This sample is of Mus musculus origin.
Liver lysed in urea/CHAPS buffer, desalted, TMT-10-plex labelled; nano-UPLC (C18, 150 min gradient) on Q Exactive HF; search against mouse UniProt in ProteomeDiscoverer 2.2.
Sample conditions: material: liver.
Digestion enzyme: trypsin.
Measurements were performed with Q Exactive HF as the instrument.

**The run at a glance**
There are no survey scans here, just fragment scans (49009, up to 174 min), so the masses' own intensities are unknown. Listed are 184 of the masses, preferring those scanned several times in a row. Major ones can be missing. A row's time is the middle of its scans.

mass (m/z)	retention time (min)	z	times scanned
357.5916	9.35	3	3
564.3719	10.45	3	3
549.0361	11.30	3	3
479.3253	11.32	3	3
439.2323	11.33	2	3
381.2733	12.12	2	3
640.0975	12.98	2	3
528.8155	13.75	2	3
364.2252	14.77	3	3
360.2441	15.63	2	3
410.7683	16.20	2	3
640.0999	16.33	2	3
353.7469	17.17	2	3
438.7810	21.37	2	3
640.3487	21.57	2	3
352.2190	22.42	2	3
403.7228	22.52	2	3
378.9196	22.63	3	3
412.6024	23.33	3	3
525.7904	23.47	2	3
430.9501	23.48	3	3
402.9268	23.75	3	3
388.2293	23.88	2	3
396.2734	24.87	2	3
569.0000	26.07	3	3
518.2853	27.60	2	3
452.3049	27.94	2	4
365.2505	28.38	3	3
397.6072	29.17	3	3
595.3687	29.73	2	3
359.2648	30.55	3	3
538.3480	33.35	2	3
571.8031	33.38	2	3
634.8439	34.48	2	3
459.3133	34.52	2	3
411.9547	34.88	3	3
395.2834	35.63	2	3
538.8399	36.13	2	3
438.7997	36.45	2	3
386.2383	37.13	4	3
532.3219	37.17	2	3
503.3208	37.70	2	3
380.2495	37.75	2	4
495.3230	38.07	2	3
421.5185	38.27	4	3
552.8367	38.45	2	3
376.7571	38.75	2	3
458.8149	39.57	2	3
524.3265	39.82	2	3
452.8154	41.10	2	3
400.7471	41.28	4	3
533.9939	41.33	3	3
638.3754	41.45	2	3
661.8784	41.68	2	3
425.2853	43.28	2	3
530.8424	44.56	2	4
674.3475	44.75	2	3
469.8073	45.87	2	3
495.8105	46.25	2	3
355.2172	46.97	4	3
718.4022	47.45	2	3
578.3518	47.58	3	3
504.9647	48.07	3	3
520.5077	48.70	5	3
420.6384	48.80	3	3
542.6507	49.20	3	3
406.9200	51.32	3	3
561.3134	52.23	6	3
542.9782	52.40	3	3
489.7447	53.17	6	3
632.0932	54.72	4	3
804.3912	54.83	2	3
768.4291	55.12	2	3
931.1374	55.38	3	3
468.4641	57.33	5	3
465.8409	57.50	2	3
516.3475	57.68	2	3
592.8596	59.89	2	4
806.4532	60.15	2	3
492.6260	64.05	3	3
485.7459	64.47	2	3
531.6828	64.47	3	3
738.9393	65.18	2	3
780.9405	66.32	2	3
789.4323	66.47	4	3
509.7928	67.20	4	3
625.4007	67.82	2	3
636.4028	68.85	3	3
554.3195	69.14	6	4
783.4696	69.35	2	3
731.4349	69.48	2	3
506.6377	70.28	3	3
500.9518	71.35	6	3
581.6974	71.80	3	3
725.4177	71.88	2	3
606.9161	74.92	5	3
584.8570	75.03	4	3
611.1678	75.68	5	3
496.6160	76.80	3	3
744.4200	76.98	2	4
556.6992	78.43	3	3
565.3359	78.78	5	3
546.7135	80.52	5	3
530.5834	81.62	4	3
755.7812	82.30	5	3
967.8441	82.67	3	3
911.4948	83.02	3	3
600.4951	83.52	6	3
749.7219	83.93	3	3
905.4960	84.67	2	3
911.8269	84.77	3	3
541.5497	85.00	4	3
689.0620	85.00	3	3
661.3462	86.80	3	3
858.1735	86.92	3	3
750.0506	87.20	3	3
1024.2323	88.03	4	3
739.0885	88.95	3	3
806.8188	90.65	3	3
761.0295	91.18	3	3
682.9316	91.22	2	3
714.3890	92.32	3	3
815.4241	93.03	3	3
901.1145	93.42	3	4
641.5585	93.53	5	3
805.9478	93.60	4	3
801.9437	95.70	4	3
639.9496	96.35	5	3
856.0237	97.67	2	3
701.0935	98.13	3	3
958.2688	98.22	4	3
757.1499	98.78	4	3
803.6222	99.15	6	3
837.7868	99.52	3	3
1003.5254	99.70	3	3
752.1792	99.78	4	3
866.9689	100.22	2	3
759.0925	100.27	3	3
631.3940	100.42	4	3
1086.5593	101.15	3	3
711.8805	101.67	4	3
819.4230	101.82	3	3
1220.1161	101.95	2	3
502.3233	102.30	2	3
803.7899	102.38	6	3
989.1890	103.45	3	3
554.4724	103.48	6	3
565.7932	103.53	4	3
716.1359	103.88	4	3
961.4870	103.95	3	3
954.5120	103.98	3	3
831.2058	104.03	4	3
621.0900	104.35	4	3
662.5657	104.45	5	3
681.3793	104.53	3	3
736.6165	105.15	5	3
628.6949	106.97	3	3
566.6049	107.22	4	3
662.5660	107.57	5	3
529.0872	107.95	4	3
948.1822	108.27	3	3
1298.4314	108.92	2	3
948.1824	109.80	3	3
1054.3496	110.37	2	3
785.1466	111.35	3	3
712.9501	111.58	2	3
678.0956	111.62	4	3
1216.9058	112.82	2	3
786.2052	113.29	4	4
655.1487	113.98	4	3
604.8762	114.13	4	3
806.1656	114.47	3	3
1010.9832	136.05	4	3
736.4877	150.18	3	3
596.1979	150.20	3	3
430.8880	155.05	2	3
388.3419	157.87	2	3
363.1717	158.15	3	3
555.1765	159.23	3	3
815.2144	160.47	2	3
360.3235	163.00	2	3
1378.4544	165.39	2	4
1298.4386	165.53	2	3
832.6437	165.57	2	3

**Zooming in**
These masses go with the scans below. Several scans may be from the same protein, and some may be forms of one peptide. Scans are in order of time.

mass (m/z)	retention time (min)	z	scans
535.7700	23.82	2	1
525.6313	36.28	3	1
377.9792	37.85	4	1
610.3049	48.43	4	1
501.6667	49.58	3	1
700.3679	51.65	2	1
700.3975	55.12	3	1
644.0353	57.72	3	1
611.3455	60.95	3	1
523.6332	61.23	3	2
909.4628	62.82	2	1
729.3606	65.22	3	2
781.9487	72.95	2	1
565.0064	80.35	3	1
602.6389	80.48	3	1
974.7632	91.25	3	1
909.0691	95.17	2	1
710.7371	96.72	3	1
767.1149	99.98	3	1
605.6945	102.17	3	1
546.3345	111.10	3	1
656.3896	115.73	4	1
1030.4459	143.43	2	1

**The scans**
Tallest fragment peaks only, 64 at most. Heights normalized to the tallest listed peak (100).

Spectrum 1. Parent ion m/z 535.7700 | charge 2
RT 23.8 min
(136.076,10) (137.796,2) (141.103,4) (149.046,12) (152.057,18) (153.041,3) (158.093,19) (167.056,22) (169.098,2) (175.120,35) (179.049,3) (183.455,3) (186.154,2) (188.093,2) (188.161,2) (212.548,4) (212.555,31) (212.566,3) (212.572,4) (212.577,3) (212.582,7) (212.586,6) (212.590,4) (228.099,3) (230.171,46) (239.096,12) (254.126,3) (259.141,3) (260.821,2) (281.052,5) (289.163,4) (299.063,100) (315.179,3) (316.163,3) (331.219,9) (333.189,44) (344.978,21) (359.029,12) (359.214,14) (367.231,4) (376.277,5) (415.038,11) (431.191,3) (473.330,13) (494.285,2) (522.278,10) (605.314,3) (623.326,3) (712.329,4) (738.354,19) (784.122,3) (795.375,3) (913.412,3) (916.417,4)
Proposed sequence: (tmt)-EYTDGTR
Reliability: firm, 99%
Interpreted peaks: y1 +R (175.120), y3 +GT (333.189), y6 +YTD (712.329), b1 +(tmt)-E (359.214), b2 +Y (522.278), b3 +T (623.326), b4 +D (738.354), b5 +G (795.375), y1-NH3 (158.093), y2-NH3 (259.141), y3-H2O (315.179), y3-NH3 (316.163), y4-NH3 (431.191), b3-H2O (605.314), a1 (331.219), a2 (494.285), imm. Y (136.076), cleaved tag (230.171)

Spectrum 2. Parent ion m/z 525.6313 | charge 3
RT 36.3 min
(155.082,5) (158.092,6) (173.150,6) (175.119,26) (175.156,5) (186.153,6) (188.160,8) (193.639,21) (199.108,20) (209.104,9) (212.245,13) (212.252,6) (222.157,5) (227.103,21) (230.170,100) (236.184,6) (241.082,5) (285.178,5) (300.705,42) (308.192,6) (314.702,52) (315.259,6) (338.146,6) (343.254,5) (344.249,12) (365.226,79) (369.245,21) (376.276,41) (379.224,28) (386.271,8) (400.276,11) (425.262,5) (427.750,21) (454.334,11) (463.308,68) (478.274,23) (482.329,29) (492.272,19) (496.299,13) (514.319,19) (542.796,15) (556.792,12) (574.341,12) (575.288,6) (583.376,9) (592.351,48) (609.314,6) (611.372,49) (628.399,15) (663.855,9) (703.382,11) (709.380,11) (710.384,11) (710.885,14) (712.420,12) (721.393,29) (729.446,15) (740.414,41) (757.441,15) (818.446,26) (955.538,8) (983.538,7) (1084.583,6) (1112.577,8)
Proposed sequence: (tmt)-RLEEPEESK(tmt)
Reliability: firm, 99%
Interpreted peaks: y1 +K(tmt) (376.276), y2 +S (463.308), y3 +E (592.351), y4 +E (721.393), y5 +P (818.446), b1 +(tmt)-R (386.271), b1(2+) (193.639), b3 +LE (628.399), b3(2+) (314.702), b4 +E (757.441), b4(2+) (379.224), b5(2+) +P (427.750), b6 +E (983.538), b6(2+) (492.272), b7 +E (1112.577), b7(2+) (556.792), y3-H2O (574.341), y4-H2O (703.382), b2-NH3 (482.329), b3-NH3 (611.372), b4-NH3 (740.414), a4 (729.446), a6 (955.538), a7 (1084.583), int EP-CO (199.108), int EP (227.103), cleaved tag (230.170)

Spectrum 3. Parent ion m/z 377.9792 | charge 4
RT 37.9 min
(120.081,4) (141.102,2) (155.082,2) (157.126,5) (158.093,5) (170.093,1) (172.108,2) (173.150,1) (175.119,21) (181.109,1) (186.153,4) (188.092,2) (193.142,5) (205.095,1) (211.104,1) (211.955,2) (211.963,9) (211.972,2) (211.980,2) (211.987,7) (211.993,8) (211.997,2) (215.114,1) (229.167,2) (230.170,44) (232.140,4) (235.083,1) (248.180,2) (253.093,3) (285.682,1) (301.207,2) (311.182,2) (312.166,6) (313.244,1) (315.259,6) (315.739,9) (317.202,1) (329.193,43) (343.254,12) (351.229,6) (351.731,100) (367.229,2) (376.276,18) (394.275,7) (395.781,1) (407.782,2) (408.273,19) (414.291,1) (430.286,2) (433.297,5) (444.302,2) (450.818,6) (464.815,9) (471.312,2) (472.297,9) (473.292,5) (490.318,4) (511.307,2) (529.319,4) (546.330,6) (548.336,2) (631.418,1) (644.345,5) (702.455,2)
Proposed sequence: (tmt)-K(tmt)DIIHDPGR
Reliability: firm, 99%
Interpreted peaks: y1 +R (175.119), y2 +G (232.140), y3 +P (329.193), b2 +(tmt)-K(tmt)D (702.455), b2(2+) (351.731), b3(2+) +I (408.273), b4(2+) +I (464.815), y1-NH3 (158.093), y2-NH3 (215.114), y3-H2O (311.182), y3-NH3 (312.166), int PG (155.082), int HD (253.093), cleaved tag (230.170)

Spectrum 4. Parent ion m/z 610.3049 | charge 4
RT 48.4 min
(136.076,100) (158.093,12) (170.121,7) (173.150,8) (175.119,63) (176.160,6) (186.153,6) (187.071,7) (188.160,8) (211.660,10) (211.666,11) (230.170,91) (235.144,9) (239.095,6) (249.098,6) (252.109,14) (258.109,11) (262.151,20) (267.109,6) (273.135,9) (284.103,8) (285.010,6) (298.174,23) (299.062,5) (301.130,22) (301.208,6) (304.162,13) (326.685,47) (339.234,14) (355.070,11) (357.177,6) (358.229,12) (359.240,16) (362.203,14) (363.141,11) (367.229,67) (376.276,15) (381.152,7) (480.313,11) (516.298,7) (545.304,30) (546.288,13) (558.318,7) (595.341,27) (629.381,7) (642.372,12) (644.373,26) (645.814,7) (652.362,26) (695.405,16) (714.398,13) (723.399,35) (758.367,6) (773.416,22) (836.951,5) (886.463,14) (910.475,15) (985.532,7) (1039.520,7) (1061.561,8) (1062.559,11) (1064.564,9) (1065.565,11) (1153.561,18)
Proposed sequence: (tmt)-HIDGAYVYHNEHEVGEAIR
Reliability: firm, 99%
Interpreted peaks: y1 +R (175.119), y3 +AI (359.240), y5 +GE (545.304), y6 +V (644.373), y7 +E (773.416), y8 +H (910.475), y8(3+) (304.162), y9 +E (1039.520), y10 +N (1153.561), y11(2+) +H (645.814), b1 +(tmt)-H (367.229), b2 +I (480.313), b3 +D (595.341), b3(2+) (298.174), b4 +G (652.362), b4(2+) (326.685), b5 +A (723.399), b5(2+) (362.203), b6 +Y (886.463), b7 +V (985.532), y1-NH3 (158.093), a1 (339.234), a5 (695.405), int GE (187.071), int EH-H2O (249.098), int HN (252.109), int GEA (258.109), int EH (267.109), int YH-CO (273.135), int YH (301.130), int IDGA (357.177), int HNE-H2O (363.141), int HNE (381.152), imm. Y (136.076), cleaved tag (230.170)

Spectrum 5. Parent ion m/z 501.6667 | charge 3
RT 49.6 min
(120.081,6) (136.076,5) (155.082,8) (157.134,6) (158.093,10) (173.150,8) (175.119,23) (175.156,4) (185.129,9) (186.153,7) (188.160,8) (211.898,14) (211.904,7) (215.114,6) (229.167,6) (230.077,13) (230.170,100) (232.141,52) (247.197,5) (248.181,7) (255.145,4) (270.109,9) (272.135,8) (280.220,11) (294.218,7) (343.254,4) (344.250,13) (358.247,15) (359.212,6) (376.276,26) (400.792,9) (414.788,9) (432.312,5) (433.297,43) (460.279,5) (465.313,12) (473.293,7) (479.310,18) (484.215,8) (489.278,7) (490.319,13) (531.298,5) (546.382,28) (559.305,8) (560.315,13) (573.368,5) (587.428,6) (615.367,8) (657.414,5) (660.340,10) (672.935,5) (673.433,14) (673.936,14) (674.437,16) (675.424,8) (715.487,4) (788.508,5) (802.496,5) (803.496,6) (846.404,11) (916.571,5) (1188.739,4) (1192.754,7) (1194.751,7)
Proposed sequence: (tmt)-K(tmt)QLELGK(tmt)
Reliability: firm, 99%
Interpreted peaks: y1 +K(tmt) (376.276), y2 +G (433.297), y3 +L (546.382), y4 +E (675.424), y5 +L (788.508), y6 +Q (916.571), b1 +(tmt)-K(tmt) (587.428), b1(2+) (294.218), b2 +Q (715.487), b2(2+) (358.247), b3(2+) +L (414.788), b4(2+) +E (479.310), y4-H2O (657.414), cleaved tag (230.170)
Another precursor seems to contribute: (tmt)-ETAEADVASLNR (3+, m/z 502.26): y1 (175.119), y4 (489.278), b3 (531.298), y5 (560.315), b4 (660.340), b6 (846.404)

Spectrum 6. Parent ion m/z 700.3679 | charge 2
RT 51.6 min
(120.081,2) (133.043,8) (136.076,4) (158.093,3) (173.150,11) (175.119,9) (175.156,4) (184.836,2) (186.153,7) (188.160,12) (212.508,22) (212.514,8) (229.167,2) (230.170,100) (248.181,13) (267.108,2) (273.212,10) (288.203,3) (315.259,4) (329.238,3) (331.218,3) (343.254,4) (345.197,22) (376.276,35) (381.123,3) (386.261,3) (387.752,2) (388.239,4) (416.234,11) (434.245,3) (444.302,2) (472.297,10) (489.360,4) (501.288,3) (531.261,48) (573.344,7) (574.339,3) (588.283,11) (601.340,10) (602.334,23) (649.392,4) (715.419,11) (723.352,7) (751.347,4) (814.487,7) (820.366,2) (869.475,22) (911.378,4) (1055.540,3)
Proposed sequence: (tmt)-DAN(deam)GYC(cam)IK(tmt)
Reliability: firm, 99%
Interpreted peaks: y1 +K(tmt) (376.276), y2 +I (489.360), y3 +C(cam) (649.392), y5 +GY (869.475), y7 +AN(deam) (1055.540), b1 +(tmt)-D (345.197), b2 +A (416.234), b3 +N(deam) (531.261), b4 +G (588.283), b5 +Y (751.347), b6 +C(cam) (911.378), a2 (388.239), a5 (723.352), int GYC(cam) (381.123), imm. C(cam) (133.043), imm. Y (136.076), cleaved tag (230.170)

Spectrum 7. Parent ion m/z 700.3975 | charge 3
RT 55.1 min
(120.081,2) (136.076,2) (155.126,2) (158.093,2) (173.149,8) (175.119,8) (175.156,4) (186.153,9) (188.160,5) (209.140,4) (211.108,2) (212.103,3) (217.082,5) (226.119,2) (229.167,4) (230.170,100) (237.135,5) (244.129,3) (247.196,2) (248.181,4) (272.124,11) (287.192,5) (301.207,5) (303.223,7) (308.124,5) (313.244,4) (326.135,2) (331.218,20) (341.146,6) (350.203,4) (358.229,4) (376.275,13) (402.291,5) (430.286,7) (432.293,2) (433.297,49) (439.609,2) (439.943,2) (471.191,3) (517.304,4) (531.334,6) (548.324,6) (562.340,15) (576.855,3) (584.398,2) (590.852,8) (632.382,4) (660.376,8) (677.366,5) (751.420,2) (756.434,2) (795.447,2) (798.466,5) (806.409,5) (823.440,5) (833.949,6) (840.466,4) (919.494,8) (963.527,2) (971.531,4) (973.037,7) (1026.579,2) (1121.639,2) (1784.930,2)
Proposed sequence: (tmt)-TVTEYK(tmt)IEEDGK(tmt)
Reliability: firm, 99%
Interpreted peaks: y1 +K(tmt) (376.275), y2 +G (433.297), y3 +D (548.324), y4 +E (677.366), y5 +E (806.409), y6 +I (919.494), b1 +(tmt)-T (331.218), b2 +V (430.286), b3 +T (531.334), b4 +E (660.376), b5 +Y (823.440), b6(2+) +K(tmt) (590.852), b10(2+) (833.949), a1 (303.223), a2 (402.291), a4 (632.382), a5 (795.447), int TEYK(tmt) (751.420), imm. Y (136.076), cleaved tag (230.170)

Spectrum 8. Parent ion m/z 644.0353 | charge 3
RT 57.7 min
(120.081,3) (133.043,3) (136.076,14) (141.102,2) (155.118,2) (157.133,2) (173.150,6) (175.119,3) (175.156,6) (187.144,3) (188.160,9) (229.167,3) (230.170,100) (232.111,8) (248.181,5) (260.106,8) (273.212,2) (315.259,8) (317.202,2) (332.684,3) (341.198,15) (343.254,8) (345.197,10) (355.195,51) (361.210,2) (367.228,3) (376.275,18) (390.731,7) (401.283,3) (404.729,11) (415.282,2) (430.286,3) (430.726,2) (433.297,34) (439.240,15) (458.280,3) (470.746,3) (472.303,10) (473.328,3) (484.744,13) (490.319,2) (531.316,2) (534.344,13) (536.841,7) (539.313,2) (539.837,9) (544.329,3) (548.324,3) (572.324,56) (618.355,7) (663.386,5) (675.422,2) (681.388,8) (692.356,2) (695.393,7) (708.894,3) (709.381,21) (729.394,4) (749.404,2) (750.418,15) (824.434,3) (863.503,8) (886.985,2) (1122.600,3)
Proposed sequence: (tmt)-IK(tmt)ENYEFN(deam)GK(tmt)
Reliability: firm, 99%
Interpreted peaks: y1 +K(tmt) (376.275), y2 +G (433.297), y3 +N(deam) (548.324), y4 +F (695.393), y5 +E (824.434), b1 +(tmt)-I (343.254), b3(2+) +K(tmt)E (415.282), b4(2+) +N (472.303), b6(2+) +YE (618.355), b8(2+) +FN(deam) (749.404), a1 (315.259), imm. F (120.081), imm. Y (136.076), cleaved tag (230.170)

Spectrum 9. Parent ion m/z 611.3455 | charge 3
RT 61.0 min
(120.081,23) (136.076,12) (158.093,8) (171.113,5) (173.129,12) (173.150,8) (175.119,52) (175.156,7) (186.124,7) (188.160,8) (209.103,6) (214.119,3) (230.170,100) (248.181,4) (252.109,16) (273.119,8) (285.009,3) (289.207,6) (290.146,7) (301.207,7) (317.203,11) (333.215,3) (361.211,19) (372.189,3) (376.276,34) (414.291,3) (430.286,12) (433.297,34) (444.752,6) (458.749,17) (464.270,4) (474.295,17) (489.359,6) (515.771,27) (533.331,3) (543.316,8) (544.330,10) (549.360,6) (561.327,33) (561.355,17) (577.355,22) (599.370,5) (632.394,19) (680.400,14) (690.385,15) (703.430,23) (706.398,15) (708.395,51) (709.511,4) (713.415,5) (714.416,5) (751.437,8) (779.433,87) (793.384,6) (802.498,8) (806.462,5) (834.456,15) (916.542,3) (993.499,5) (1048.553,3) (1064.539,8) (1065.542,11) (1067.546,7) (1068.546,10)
Proposed sequence: (tmt)-MISFAHNVAAQGK(tmt)
Reliability: firm, 99%
Interpreted peaks: y1 +K(tmt) (376.276), y2 +G (433.297), y3 +Q (561.355), y4 +A (632.394), y5 +A (703.430), y6 +V (802.498), y7 +N (916.542), b1 +(tmt)-M (361.211), b2 +I (474.295), b3 +S (561.327), b4 +F (708.395), b5 +A (779.433), b6(2+) +H (458.749), b7(2+) +N (515.771), y3-NH3 (544.330), b3-H2O (543.316), b4-H2O (690.385), a1 (333.215), a3 (533.331), a4 (680.400), a5 (751.437), int VA (171.113), int NV-CO (186.124), int AH (209.103), int NV (214.119), int HN (252.109), imm. F (120.081), cleaved tag (230.170)

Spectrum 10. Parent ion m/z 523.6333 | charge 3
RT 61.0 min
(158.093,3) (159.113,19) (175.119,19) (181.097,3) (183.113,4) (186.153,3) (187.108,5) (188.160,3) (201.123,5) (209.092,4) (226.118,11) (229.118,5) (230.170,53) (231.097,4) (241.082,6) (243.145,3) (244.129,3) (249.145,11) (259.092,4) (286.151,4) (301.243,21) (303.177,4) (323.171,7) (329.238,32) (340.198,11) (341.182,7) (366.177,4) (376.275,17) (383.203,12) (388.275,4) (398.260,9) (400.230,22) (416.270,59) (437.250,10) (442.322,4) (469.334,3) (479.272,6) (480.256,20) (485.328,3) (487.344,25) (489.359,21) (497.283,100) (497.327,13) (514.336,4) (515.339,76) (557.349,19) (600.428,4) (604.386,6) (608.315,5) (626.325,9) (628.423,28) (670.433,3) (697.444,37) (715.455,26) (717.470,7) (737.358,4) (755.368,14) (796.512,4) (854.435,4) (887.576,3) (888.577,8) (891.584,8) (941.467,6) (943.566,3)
Proposed sequence: (tmt)-VSVISVEEPPQR
Reliability: firm, 99%
Interpreted peaks: y1 +R (175.119), y2 +Q (303.177), y3 +P (400.230), y4 +P (497.283), y4(2+) (249.145), y5 +E (626.325), y6 +E (755.368), y7 +V (854.435), y8 +S (941.467), b1 +(tmt)-V (329.238), b2 +S (416.270), b3 +V (515.339), b4 +I (628.423), b5 +S (715.455), b7 +VE (943.566), y1-NH3 (158.093), y2-NH3 (286.151), y3-NH3 (383.203), y4-H2O (479.272), y4-NH3 (480.256), y5-H2O (608.315), y6-H2O (737.358), b2-H2O (398.260), b3-H2O (497.327), b5-H2O (697.444), b6-H2O (796.512), a1 (301.243), a2 (388.275), a3 (487.344), a4 (600.428), int SV-CO (159.113), int IS-H2O (183.113), int SV (187.108), int IS (201.123), int PQ (226.118), int VE (229.118), int EE-CO (231.097), int EE-H2O (241.082), int EE (259.092), int PPQ (323.171), cleaved tag (230.170)

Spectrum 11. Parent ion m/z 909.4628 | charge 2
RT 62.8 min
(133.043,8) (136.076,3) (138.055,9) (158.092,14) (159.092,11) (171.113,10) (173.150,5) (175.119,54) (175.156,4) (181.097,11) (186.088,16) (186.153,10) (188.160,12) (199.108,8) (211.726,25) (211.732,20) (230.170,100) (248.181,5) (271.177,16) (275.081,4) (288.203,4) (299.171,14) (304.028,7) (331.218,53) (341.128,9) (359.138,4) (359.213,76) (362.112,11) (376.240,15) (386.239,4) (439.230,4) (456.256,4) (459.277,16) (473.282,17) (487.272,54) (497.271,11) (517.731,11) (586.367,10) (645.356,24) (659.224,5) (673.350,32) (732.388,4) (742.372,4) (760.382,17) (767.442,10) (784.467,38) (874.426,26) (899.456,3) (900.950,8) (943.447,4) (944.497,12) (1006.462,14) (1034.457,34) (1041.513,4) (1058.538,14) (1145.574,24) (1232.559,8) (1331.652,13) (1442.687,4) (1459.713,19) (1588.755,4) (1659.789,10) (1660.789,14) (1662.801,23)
Proposed sequence: (tmt)-EQWSNC(cam)PTIGQIR
Reliability: firm, 99%
Interpreted peaks: y1 +R (175.119), y2 +I (288.203), y4 +GQ (473.282), y5 +I (586.367), y7 +PT (784.467), y8 +C(cam) (944.497), y9 +N (1058.538), y10 +S (1145.574), y11 +W (1331.652), y12 +Q (1459.713), b1 +(tmt)-E (359.213), b2 +Q (487.272), b3 +W (673.350), b4 +S (760.382), b5 +N (874.426), b6 +C(cam) (1034.457), b8 +PT (1232.559), y1-NH3 (158.092), y2-NH3 (271.177), y4-NH3 (456.256), y7-NH3 (767.442), y9-NH3 (1041.513), y12-NH3 (1442.687), b4-H2O (742.372), a1 (331.218), a2 (459.277), a3 (645.356), a4 (732.388), a6 (1006.462), p-NH3(2+) (900.950), int IG (171.113), int PT-H2O (181.097), int GQ (186.088), int PT (199.108), int NC(cam) (275.081), int IGQ (299.171), int C(cam)PT-H2O (341.128), int C(cam)PT (359.138), int SNC(cam) (362.112), int PTIGQ (497.271), imm. C(cam) (133.043), imm. W (159.092), cleaved tag (230.170)

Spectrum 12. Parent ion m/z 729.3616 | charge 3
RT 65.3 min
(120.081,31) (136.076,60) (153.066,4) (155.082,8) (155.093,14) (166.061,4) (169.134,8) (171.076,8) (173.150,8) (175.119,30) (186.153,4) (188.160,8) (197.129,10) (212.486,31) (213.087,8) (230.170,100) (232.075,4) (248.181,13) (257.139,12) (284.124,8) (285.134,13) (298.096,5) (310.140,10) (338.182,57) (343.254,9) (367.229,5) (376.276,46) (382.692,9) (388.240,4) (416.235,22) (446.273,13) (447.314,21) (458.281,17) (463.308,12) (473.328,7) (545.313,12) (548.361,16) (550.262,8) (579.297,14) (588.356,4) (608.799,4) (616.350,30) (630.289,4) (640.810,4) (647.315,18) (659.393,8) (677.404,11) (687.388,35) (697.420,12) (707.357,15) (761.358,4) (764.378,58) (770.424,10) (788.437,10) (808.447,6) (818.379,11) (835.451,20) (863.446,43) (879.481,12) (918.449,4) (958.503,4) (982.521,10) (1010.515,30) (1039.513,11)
Proposed sequence: (tmt)-GEYQGVFHC(cam)AMETAK(tmt)
Reliability: firm, 99%
Interpreted peaks: y1 +K(tmt) (376.276), y2 +A (447.314), y3 +T (548.361), y4 +E (677.404), y5 +M (808.447), y6 +A (879.481), y7 +C(cam) (1039.513), b2 +(tmt)-GE (416.235), b3 +Y (579.297), b4 +Q (707.357), b5 +G (764.378), b6 +V (863.446), b7 +F (1010.515), y4-H2O (659.393), a2 (388.240), a6 (835.451), a7 (982.521), imm. F (120.081), imm. Y (136.076), cleaved tag (230.170)

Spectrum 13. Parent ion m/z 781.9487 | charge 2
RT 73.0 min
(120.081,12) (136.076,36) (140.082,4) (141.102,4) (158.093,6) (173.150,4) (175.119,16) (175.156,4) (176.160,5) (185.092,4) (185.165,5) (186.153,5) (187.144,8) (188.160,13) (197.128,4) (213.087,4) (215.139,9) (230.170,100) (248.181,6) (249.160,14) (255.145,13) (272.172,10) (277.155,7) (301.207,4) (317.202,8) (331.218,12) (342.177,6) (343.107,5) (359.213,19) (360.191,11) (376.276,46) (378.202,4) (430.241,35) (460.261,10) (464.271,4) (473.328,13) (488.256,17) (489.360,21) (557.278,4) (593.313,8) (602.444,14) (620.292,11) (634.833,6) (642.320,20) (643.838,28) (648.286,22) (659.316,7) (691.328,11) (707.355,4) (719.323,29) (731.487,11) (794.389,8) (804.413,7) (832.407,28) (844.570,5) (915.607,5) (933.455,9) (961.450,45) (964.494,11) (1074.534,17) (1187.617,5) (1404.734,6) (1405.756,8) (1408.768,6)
Proposed sequence: (tmt)-EEC(cam)ALEIIK(tmt)
Reliability: firm, 99%
Interpreted peaks: y1 +K(tmt) (376.276), y2 +I (489.360), y3 +I (602.444), y4 +E (731.487), y5 +L (844.570), y6 +A (915.607), b1 +(tmt)-E (359.213), b2 +E (488.256), b3 +C(cam) (648.286), b4 +A (719.323), b5 +L (832.407), b6 +E (961.450), b7 +I (1074.534), b8 +I (1187.617), a1 (331.218), a2 (460.261), a3 (620.292), a4 (691.328), a5 (804.413), a6 (933.455), cleaved tag (230.170)

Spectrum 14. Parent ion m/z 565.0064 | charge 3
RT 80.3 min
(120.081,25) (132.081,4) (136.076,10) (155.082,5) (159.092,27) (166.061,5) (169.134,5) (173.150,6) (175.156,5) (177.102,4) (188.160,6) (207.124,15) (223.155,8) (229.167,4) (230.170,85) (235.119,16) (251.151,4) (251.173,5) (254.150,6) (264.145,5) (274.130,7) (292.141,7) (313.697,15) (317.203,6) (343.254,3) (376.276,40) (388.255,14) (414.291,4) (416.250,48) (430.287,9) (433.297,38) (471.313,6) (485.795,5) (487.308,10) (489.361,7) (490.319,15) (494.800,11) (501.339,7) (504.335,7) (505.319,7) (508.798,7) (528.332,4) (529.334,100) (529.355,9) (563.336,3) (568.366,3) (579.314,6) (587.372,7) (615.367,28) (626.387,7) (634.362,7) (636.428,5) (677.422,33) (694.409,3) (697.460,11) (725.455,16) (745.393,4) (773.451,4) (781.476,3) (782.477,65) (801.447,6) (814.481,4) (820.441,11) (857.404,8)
Proposed sequence: (tmt)-WLPVGPHIMGK(tmt)
Reliability: firm, 99%
Interpreted peaks: y1 +K(tmt) (376.276), y2 +G (433.297), y4 +IM (677.422), y5 +H (814.481), b1 +(tmt)-W (416.250), b2 +L (529.334), b3 +P (626.387), b4 +V (725.455), b5 +G (782.477), b7(2+) +PH (508.798), a1 (388.255), a2 (501.339), a4 (697.460), int GP (155.082), int PH-CO (207.124), int HI-CO (223.155), int PH (235.119), int HI (251.151), int PVG (254.150), int GPH (292.141), imm. W (159.092), cleaved tag (230.170)

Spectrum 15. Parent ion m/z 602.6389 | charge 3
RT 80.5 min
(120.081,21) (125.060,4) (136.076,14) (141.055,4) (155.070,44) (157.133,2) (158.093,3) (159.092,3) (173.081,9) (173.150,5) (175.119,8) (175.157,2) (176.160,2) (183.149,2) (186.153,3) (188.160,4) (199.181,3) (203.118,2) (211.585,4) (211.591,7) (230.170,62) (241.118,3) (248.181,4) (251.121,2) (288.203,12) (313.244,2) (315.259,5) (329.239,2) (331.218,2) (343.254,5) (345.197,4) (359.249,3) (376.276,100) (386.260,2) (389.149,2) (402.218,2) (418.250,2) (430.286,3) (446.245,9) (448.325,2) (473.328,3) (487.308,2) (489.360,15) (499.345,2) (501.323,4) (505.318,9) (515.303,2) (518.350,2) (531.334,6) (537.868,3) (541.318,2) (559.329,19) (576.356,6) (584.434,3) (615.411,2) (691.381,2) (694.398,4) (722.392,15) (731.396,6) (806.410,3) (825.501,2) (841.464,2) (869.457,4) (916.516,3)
Proposed sequence: (tmt)-DTLYFMDDAEK(tmt)
Reliability: firm, 99%
Interpreted peaks: y1 +K(tmt) (376.276), y2 +E (505.318), y3 +A (576.356), y4 +D (691.381), y5 +D (806.410), b1 +(tmt)-D (345.197), b2 +T (446.245), b3 +L (559.329), b4 +Y (722.392), b5 +F (869.457), y1-NH3 (359.249), y2-H2O (487.308), b3-H2O (541.318), a2 (418.250), a3 (531.334), a4 (694.398), a5 (841.464), imm. F (120.081), imm. Y (136.076), cleaved tag (230.170)

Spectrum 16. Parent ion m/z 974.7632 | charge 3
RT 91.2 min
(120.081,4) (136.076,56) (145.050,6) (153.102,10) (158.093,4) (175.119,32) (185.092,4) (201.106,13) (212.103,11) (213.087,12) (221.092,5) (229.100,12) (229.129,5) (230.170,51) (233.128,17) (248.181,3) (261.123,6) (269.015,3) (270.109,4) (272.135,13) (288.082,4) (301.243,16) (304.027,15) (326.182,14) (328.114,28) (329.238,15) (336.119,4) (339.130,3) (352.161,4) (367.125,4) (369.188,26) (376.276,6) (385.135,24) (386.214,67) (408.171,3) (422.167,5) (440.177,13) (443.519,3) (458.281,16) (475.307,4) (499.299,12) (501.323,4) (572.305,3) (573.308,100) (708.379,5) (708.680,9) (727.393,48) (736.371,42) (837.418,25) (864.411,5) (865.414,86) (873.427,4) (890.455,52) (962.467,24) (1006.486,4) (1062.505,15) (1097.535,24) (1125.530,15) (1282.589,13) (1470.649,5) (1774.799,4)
Proposed sequence: (tmt)-VEDYEPYPDDGMGYGDYPMLPNR
Reliability: firm, 99%
Interpreted peaks: y1 +R (175.119), y3 +PN (386.214), y4 +L (499.299), y6 +PM (727.393), y7 +Y (890.455), y9 +GD (1062.505), y11 +GY (1282.589), y13 +GM (1470.649), b1 +(tmt)-V (329.238), b2 +E (458.281), b3 +D (573.308), b4 +Y (736.371), b5 +E (865.414), b6 +P (962.467), b7 +Y (1125.530), y1-NH3 (158.093), y2-NH3 (272.135), y3-NH3 (369.188), y7-NH3 (873.427), a1 (301.243), a4 (708.379), a5 (837.418), a7 (1097.535), int PD-CO (185.092), int PM-CO (201.106), int PN (212.103), int PD (213.087), int GY (221.092), int PM (229.100), int PY-CO (233.128), int PY (261.123), int DDG (288.082), int PDD (328.114), int YGD (336.119), int PDDG (385.135), imm. Y (136.076), cleaved tag (230.170)

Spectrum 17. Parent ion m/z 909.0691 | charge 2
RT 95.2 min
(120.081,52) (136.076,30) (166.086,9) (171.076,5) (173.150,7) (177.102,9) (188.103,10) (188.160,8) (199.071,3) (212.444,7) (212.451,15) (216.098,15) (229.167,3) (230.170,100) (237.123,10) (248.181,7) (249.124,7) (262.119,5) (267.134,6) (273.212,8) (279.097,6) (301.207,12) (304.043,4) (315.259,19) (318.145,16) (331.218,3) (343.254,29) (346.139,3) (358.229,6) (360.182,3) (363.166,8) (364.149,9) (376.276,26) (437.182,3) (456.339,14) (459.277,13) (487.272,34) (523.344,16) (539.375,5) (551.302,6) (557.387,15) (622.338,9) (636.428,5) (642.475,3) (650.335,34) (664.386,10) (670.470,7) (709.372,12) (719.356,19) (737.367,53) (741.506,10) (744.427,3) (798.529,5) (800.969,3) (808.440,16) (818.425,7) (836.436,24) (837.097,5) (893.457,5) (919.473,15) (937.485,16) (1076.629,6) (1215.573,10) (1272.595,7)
Proposed sequence: (tmt)-IITLAGPTNAIFK(tmt)
Reliability: firm, 99%
Interpreted peaks: y1 +K(tmt) (376.276), y2 +F (523.344), y3 +I (636.428), y8 (1076.629), b1 +(tmt)-I (343.254), b2 +I (456.339), b3 +T (557.387), b4 +L (670.470), b5 +A (741.506), b6 +G (798.529), b3-H2O (539.375), a1 (315.259), a4 (642.475), imm. F (120.081), cleaved tag (230.170)

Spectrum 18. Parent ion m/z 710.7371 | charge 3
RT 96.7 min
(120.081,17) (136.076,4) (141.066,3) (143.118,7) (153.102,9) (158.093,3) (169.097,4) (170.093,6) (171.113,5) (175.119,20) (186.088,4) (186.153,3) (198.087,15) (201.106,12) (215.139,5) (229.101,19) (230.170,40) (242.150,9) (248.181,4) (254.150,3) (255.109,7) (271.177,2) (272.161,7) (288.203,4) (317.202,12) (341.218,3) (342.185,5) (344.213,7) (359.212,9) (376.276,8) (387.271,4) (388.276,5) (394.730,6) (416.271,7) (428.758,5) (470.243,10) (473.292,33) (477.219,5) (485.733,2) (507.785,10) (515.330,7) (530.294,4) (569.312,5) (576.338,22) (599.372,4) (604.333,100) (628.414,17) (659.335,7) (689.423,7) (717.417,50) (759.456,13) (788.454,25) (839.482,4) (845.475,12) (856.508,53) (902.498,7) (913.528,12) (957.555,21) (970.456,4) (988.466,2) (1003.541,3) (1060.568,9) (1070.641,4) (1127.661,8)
Proposed sequence: (tmt)-SVGMIAGGTGITPMLQVIR
Reliability: firm, 99%
Interpreted peaks: y1 +R (175.119), y2 +I (288.203), y3 +V (387.271), y4 +Q (515.330), y5 +L (628.414), y6 +M (759.456), y7 +P (856.508), y7(2+) (428.758), y8 +T (957.555), y9 +I (1070.641), y10 +G (1127.661), b1 +(tmt)-S (317.202), b2 +V (416.271), b3 +G (473.292), b4 +M (604.333), b5 +I (717.417), b6 +A (788.454), b7 +G (845.475), b8 +G (902.498), b9 +T (1003.541), b10 +G (1060.568), y1-NH3 (158.093), y2-NH3 (271.177), y7-NH3 (839.482), a2 (388.276), a4 (576.338), a5 (689.423), int GI-CO (143.118), int GI (171.113), int AGG (186.088), int PM-CO (201.106), int IT (215.139), int PM (229.101), int LQ (242.150), int TGI-H2O (254.150), int TGI (272.161), int LQV (341.218), int PML (342.185), int PMLQ (470.243), int PMLQV (569.312), cleaved tag (230.170)

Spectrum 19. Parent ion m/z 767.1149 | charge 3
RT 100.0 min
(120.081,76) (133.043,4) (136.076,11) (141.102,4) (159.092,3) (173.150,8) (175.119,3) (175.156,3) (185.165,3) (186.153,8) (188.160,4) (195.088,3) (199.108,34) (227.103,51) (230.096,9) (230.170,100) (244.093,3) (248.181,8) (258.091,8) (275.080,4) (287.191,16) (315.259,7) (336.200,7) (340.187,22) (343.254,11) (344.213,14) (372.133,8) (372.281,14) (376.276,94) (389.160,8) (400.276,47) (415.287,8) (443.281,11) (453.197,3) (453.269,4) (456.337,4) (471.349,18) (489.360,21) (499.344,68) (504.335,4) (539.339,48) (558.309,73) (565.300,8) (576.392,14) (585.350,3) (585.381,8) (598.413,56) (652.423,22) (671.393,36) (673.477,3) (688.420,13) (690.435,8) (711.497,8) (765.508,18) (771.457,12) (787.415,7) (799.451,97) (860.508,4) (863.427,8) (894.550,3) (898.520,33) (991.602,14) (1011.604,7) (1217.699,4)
Proposed sequence: (tmt)-NVDLQVLAPEPELLYK(tmt)
Reliability: firm, 99%
Interpreted peaks: y1 +K(tmt) (376.276), y2 +Y (539.339), y3 +L (652.423), y4 +L (765.508), y5 +E (894.550), y6 +P (991.602), y8 +PE (1217.699), b1 +(tmt)-N (344.213), b2 +V (443.281), b3 +D (558.309), b4 +L (671.393), b5 +Q (799.451), b6 +V (898.520), b7 +L (1011.604), a2 (415.287), a5 (771.457), int PEL (340.187), int PEPE (453.197), int PELL (453.269), imm. Y (136.076), cleaved tag (230.170)

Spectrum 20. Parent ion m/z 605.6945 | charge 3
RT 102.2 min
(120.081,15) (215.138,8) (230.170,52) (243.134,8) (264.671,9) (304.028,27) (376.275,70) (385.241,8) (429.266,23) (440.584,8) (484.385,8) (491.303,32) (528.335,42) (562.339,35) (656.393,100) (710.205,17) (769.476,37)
Proposed sequence: (tmt)-QAVQILEELADK(tmt)
Reliability: firm, 99%
Interpreted peaks: y1 +K(tmt) (376.275), y2 +D (491.303), y3 +A (562.339), b2 +(tmt)-QA (429.266), b3 +V (528.335), b4 +Q (656.393), b5 +I (769.476), int LE-CO (215.138), int LE (243.134), cleaved tag (230.170)

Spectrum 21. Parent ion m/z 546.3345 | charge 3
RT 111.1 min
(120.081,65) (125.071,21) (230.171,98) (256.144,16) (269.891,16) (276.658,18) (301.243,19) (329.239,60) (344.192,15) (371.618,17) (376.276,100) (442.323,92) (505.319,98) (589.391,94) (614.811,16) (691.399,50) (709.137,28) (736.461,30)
Proposed sequence: (tmt)-VIFFLPWEK(tmt)
Reliability: firm, 99%
Interpreted peaks: y1 +K(tmt) (376.276), y2 +E (505.319), y3 +W (691.399), b1 +(tmt)-V (329.239), b2 +I (442.323), b3 +F (589.391), b4 +F (736.461), a1 (301.243), imm. F (120.081), cleaved tag (230.171)

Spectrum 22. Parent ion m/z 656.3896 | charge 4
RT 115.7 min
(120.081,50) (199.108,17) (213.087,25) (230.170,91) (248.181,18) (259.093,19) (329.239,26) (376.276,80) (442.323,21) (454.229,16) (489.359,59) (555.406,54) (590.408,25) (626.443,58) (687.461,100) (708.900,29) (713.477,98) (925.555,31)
Proposed sequence: (tmt)-VLLASPDLQEAVEEVLPTLK(tmt)
Reliability: firm, 99%
Interpreted peaks: y1 +K(tmt) (376.276), y2 +L (489.359), y3 +T (590.408), y4 +P (687.461), b1 +(tmt)-V (329.239), b2 +L (442.323), b3 +L (555.406), b4 +A (626.443), b5 +S (713.477), b7 +PD (925.555), int PT (199.108), int PD (213.087), int EE (259.093), int PDLQ (454.229), cleaved tag (230.170)

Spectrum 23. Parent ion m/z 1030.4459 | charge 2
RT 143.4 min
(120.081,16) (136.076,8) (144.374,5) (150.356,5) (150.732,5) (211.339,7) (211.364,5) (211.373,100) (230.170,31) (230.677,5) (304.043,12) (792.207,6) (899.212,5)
Proposed sequence: no reliable match

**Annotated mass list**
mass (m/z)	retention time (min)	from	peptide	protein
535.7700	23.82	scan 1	(tmt)-EYTDGTR	Mtus1
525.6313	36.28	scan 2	(tmt)-RLEEPEESK(tmt)	Eif3j1 (or a close relative)
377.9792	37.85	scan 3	(tmt)-K(tmt)DIIHDPGR	Rpl8
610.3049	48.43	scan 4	(tmt)-HIDGAYVYHNEHEVGEAIR	Akr1d1
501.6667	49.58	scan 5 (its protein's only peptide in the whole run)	(tmt)-K(tmt)QLELGK(tmt)	Orm1 (rests on one peptide)
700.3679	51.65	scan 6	(tmt)-DAN(deam)GYC(cam)IK(tmt)	Slc27a2
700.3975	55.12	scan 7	(tmt)-TVTEYK(tmt)IEEDGK(tmt)	Eif3g
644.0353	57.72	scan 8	(tmt)-IK(tmt)ENYEFN(deam)GK(tmt)	Slc27a2
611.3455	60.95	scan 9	(tmt)-MISFAHNVAAQGK(tmt)	Gdi2
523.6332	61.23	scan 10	(tmt)-VSVISVEEPPQR	Etfb
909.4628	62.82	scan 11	(tmt)-EQWSNC(cam)PTIGQIR	Ctsb
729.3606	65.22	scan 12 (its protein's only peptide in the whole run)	(tmt)-GEYQGVFHC(cam)AMETAK(tmt)	Slc25a10 (rests on one peptide)
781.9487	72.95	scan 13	(tmt)-EEC(cam)ALEIIK(tmt)	Hsd11b1
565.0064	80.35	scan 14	(tmt)-WLPVGPHIMGK(tmt)	Tmt1b
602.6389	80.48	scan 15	(tmt)-DTLYFMDDAEK(tmt)	Slc27a2
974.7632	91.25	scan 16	(tmt)-VEDYEPYPDDGMGYGDYPMLPNR	Ndufb8
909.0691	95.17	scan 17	(tmt)-IITLAGPTNAIFK(tmt)	Pcbp2
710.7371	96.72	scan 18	(tmt)-SVGMIAGGTGITPMLQVIR	Cyb5r3
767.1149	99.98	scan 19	(tmt)-NVDLQVLAPEPELLYK(tmt)	Pigr
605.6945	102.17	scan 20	(tmt)-QAVQILEELADK(tmt)	Sh3gl1
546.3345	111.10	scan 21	(tmt)-VIFFLPWEK(tmt)	Gpd2
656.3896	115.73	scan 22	(tmt)-VLLASPDLQEAVEEVLPTLK(tmt)	Slc27a2
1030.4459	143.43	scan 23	unlabelled	-

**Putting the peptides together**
- Scans 6, 8, 15 and 22: 4 peptides of Long-chain fatty acid transport protein 2 (Slc27a2, O35488). These scans cover residues 154-173, 409-416, 531-540 and 590-600 of its 620 residues.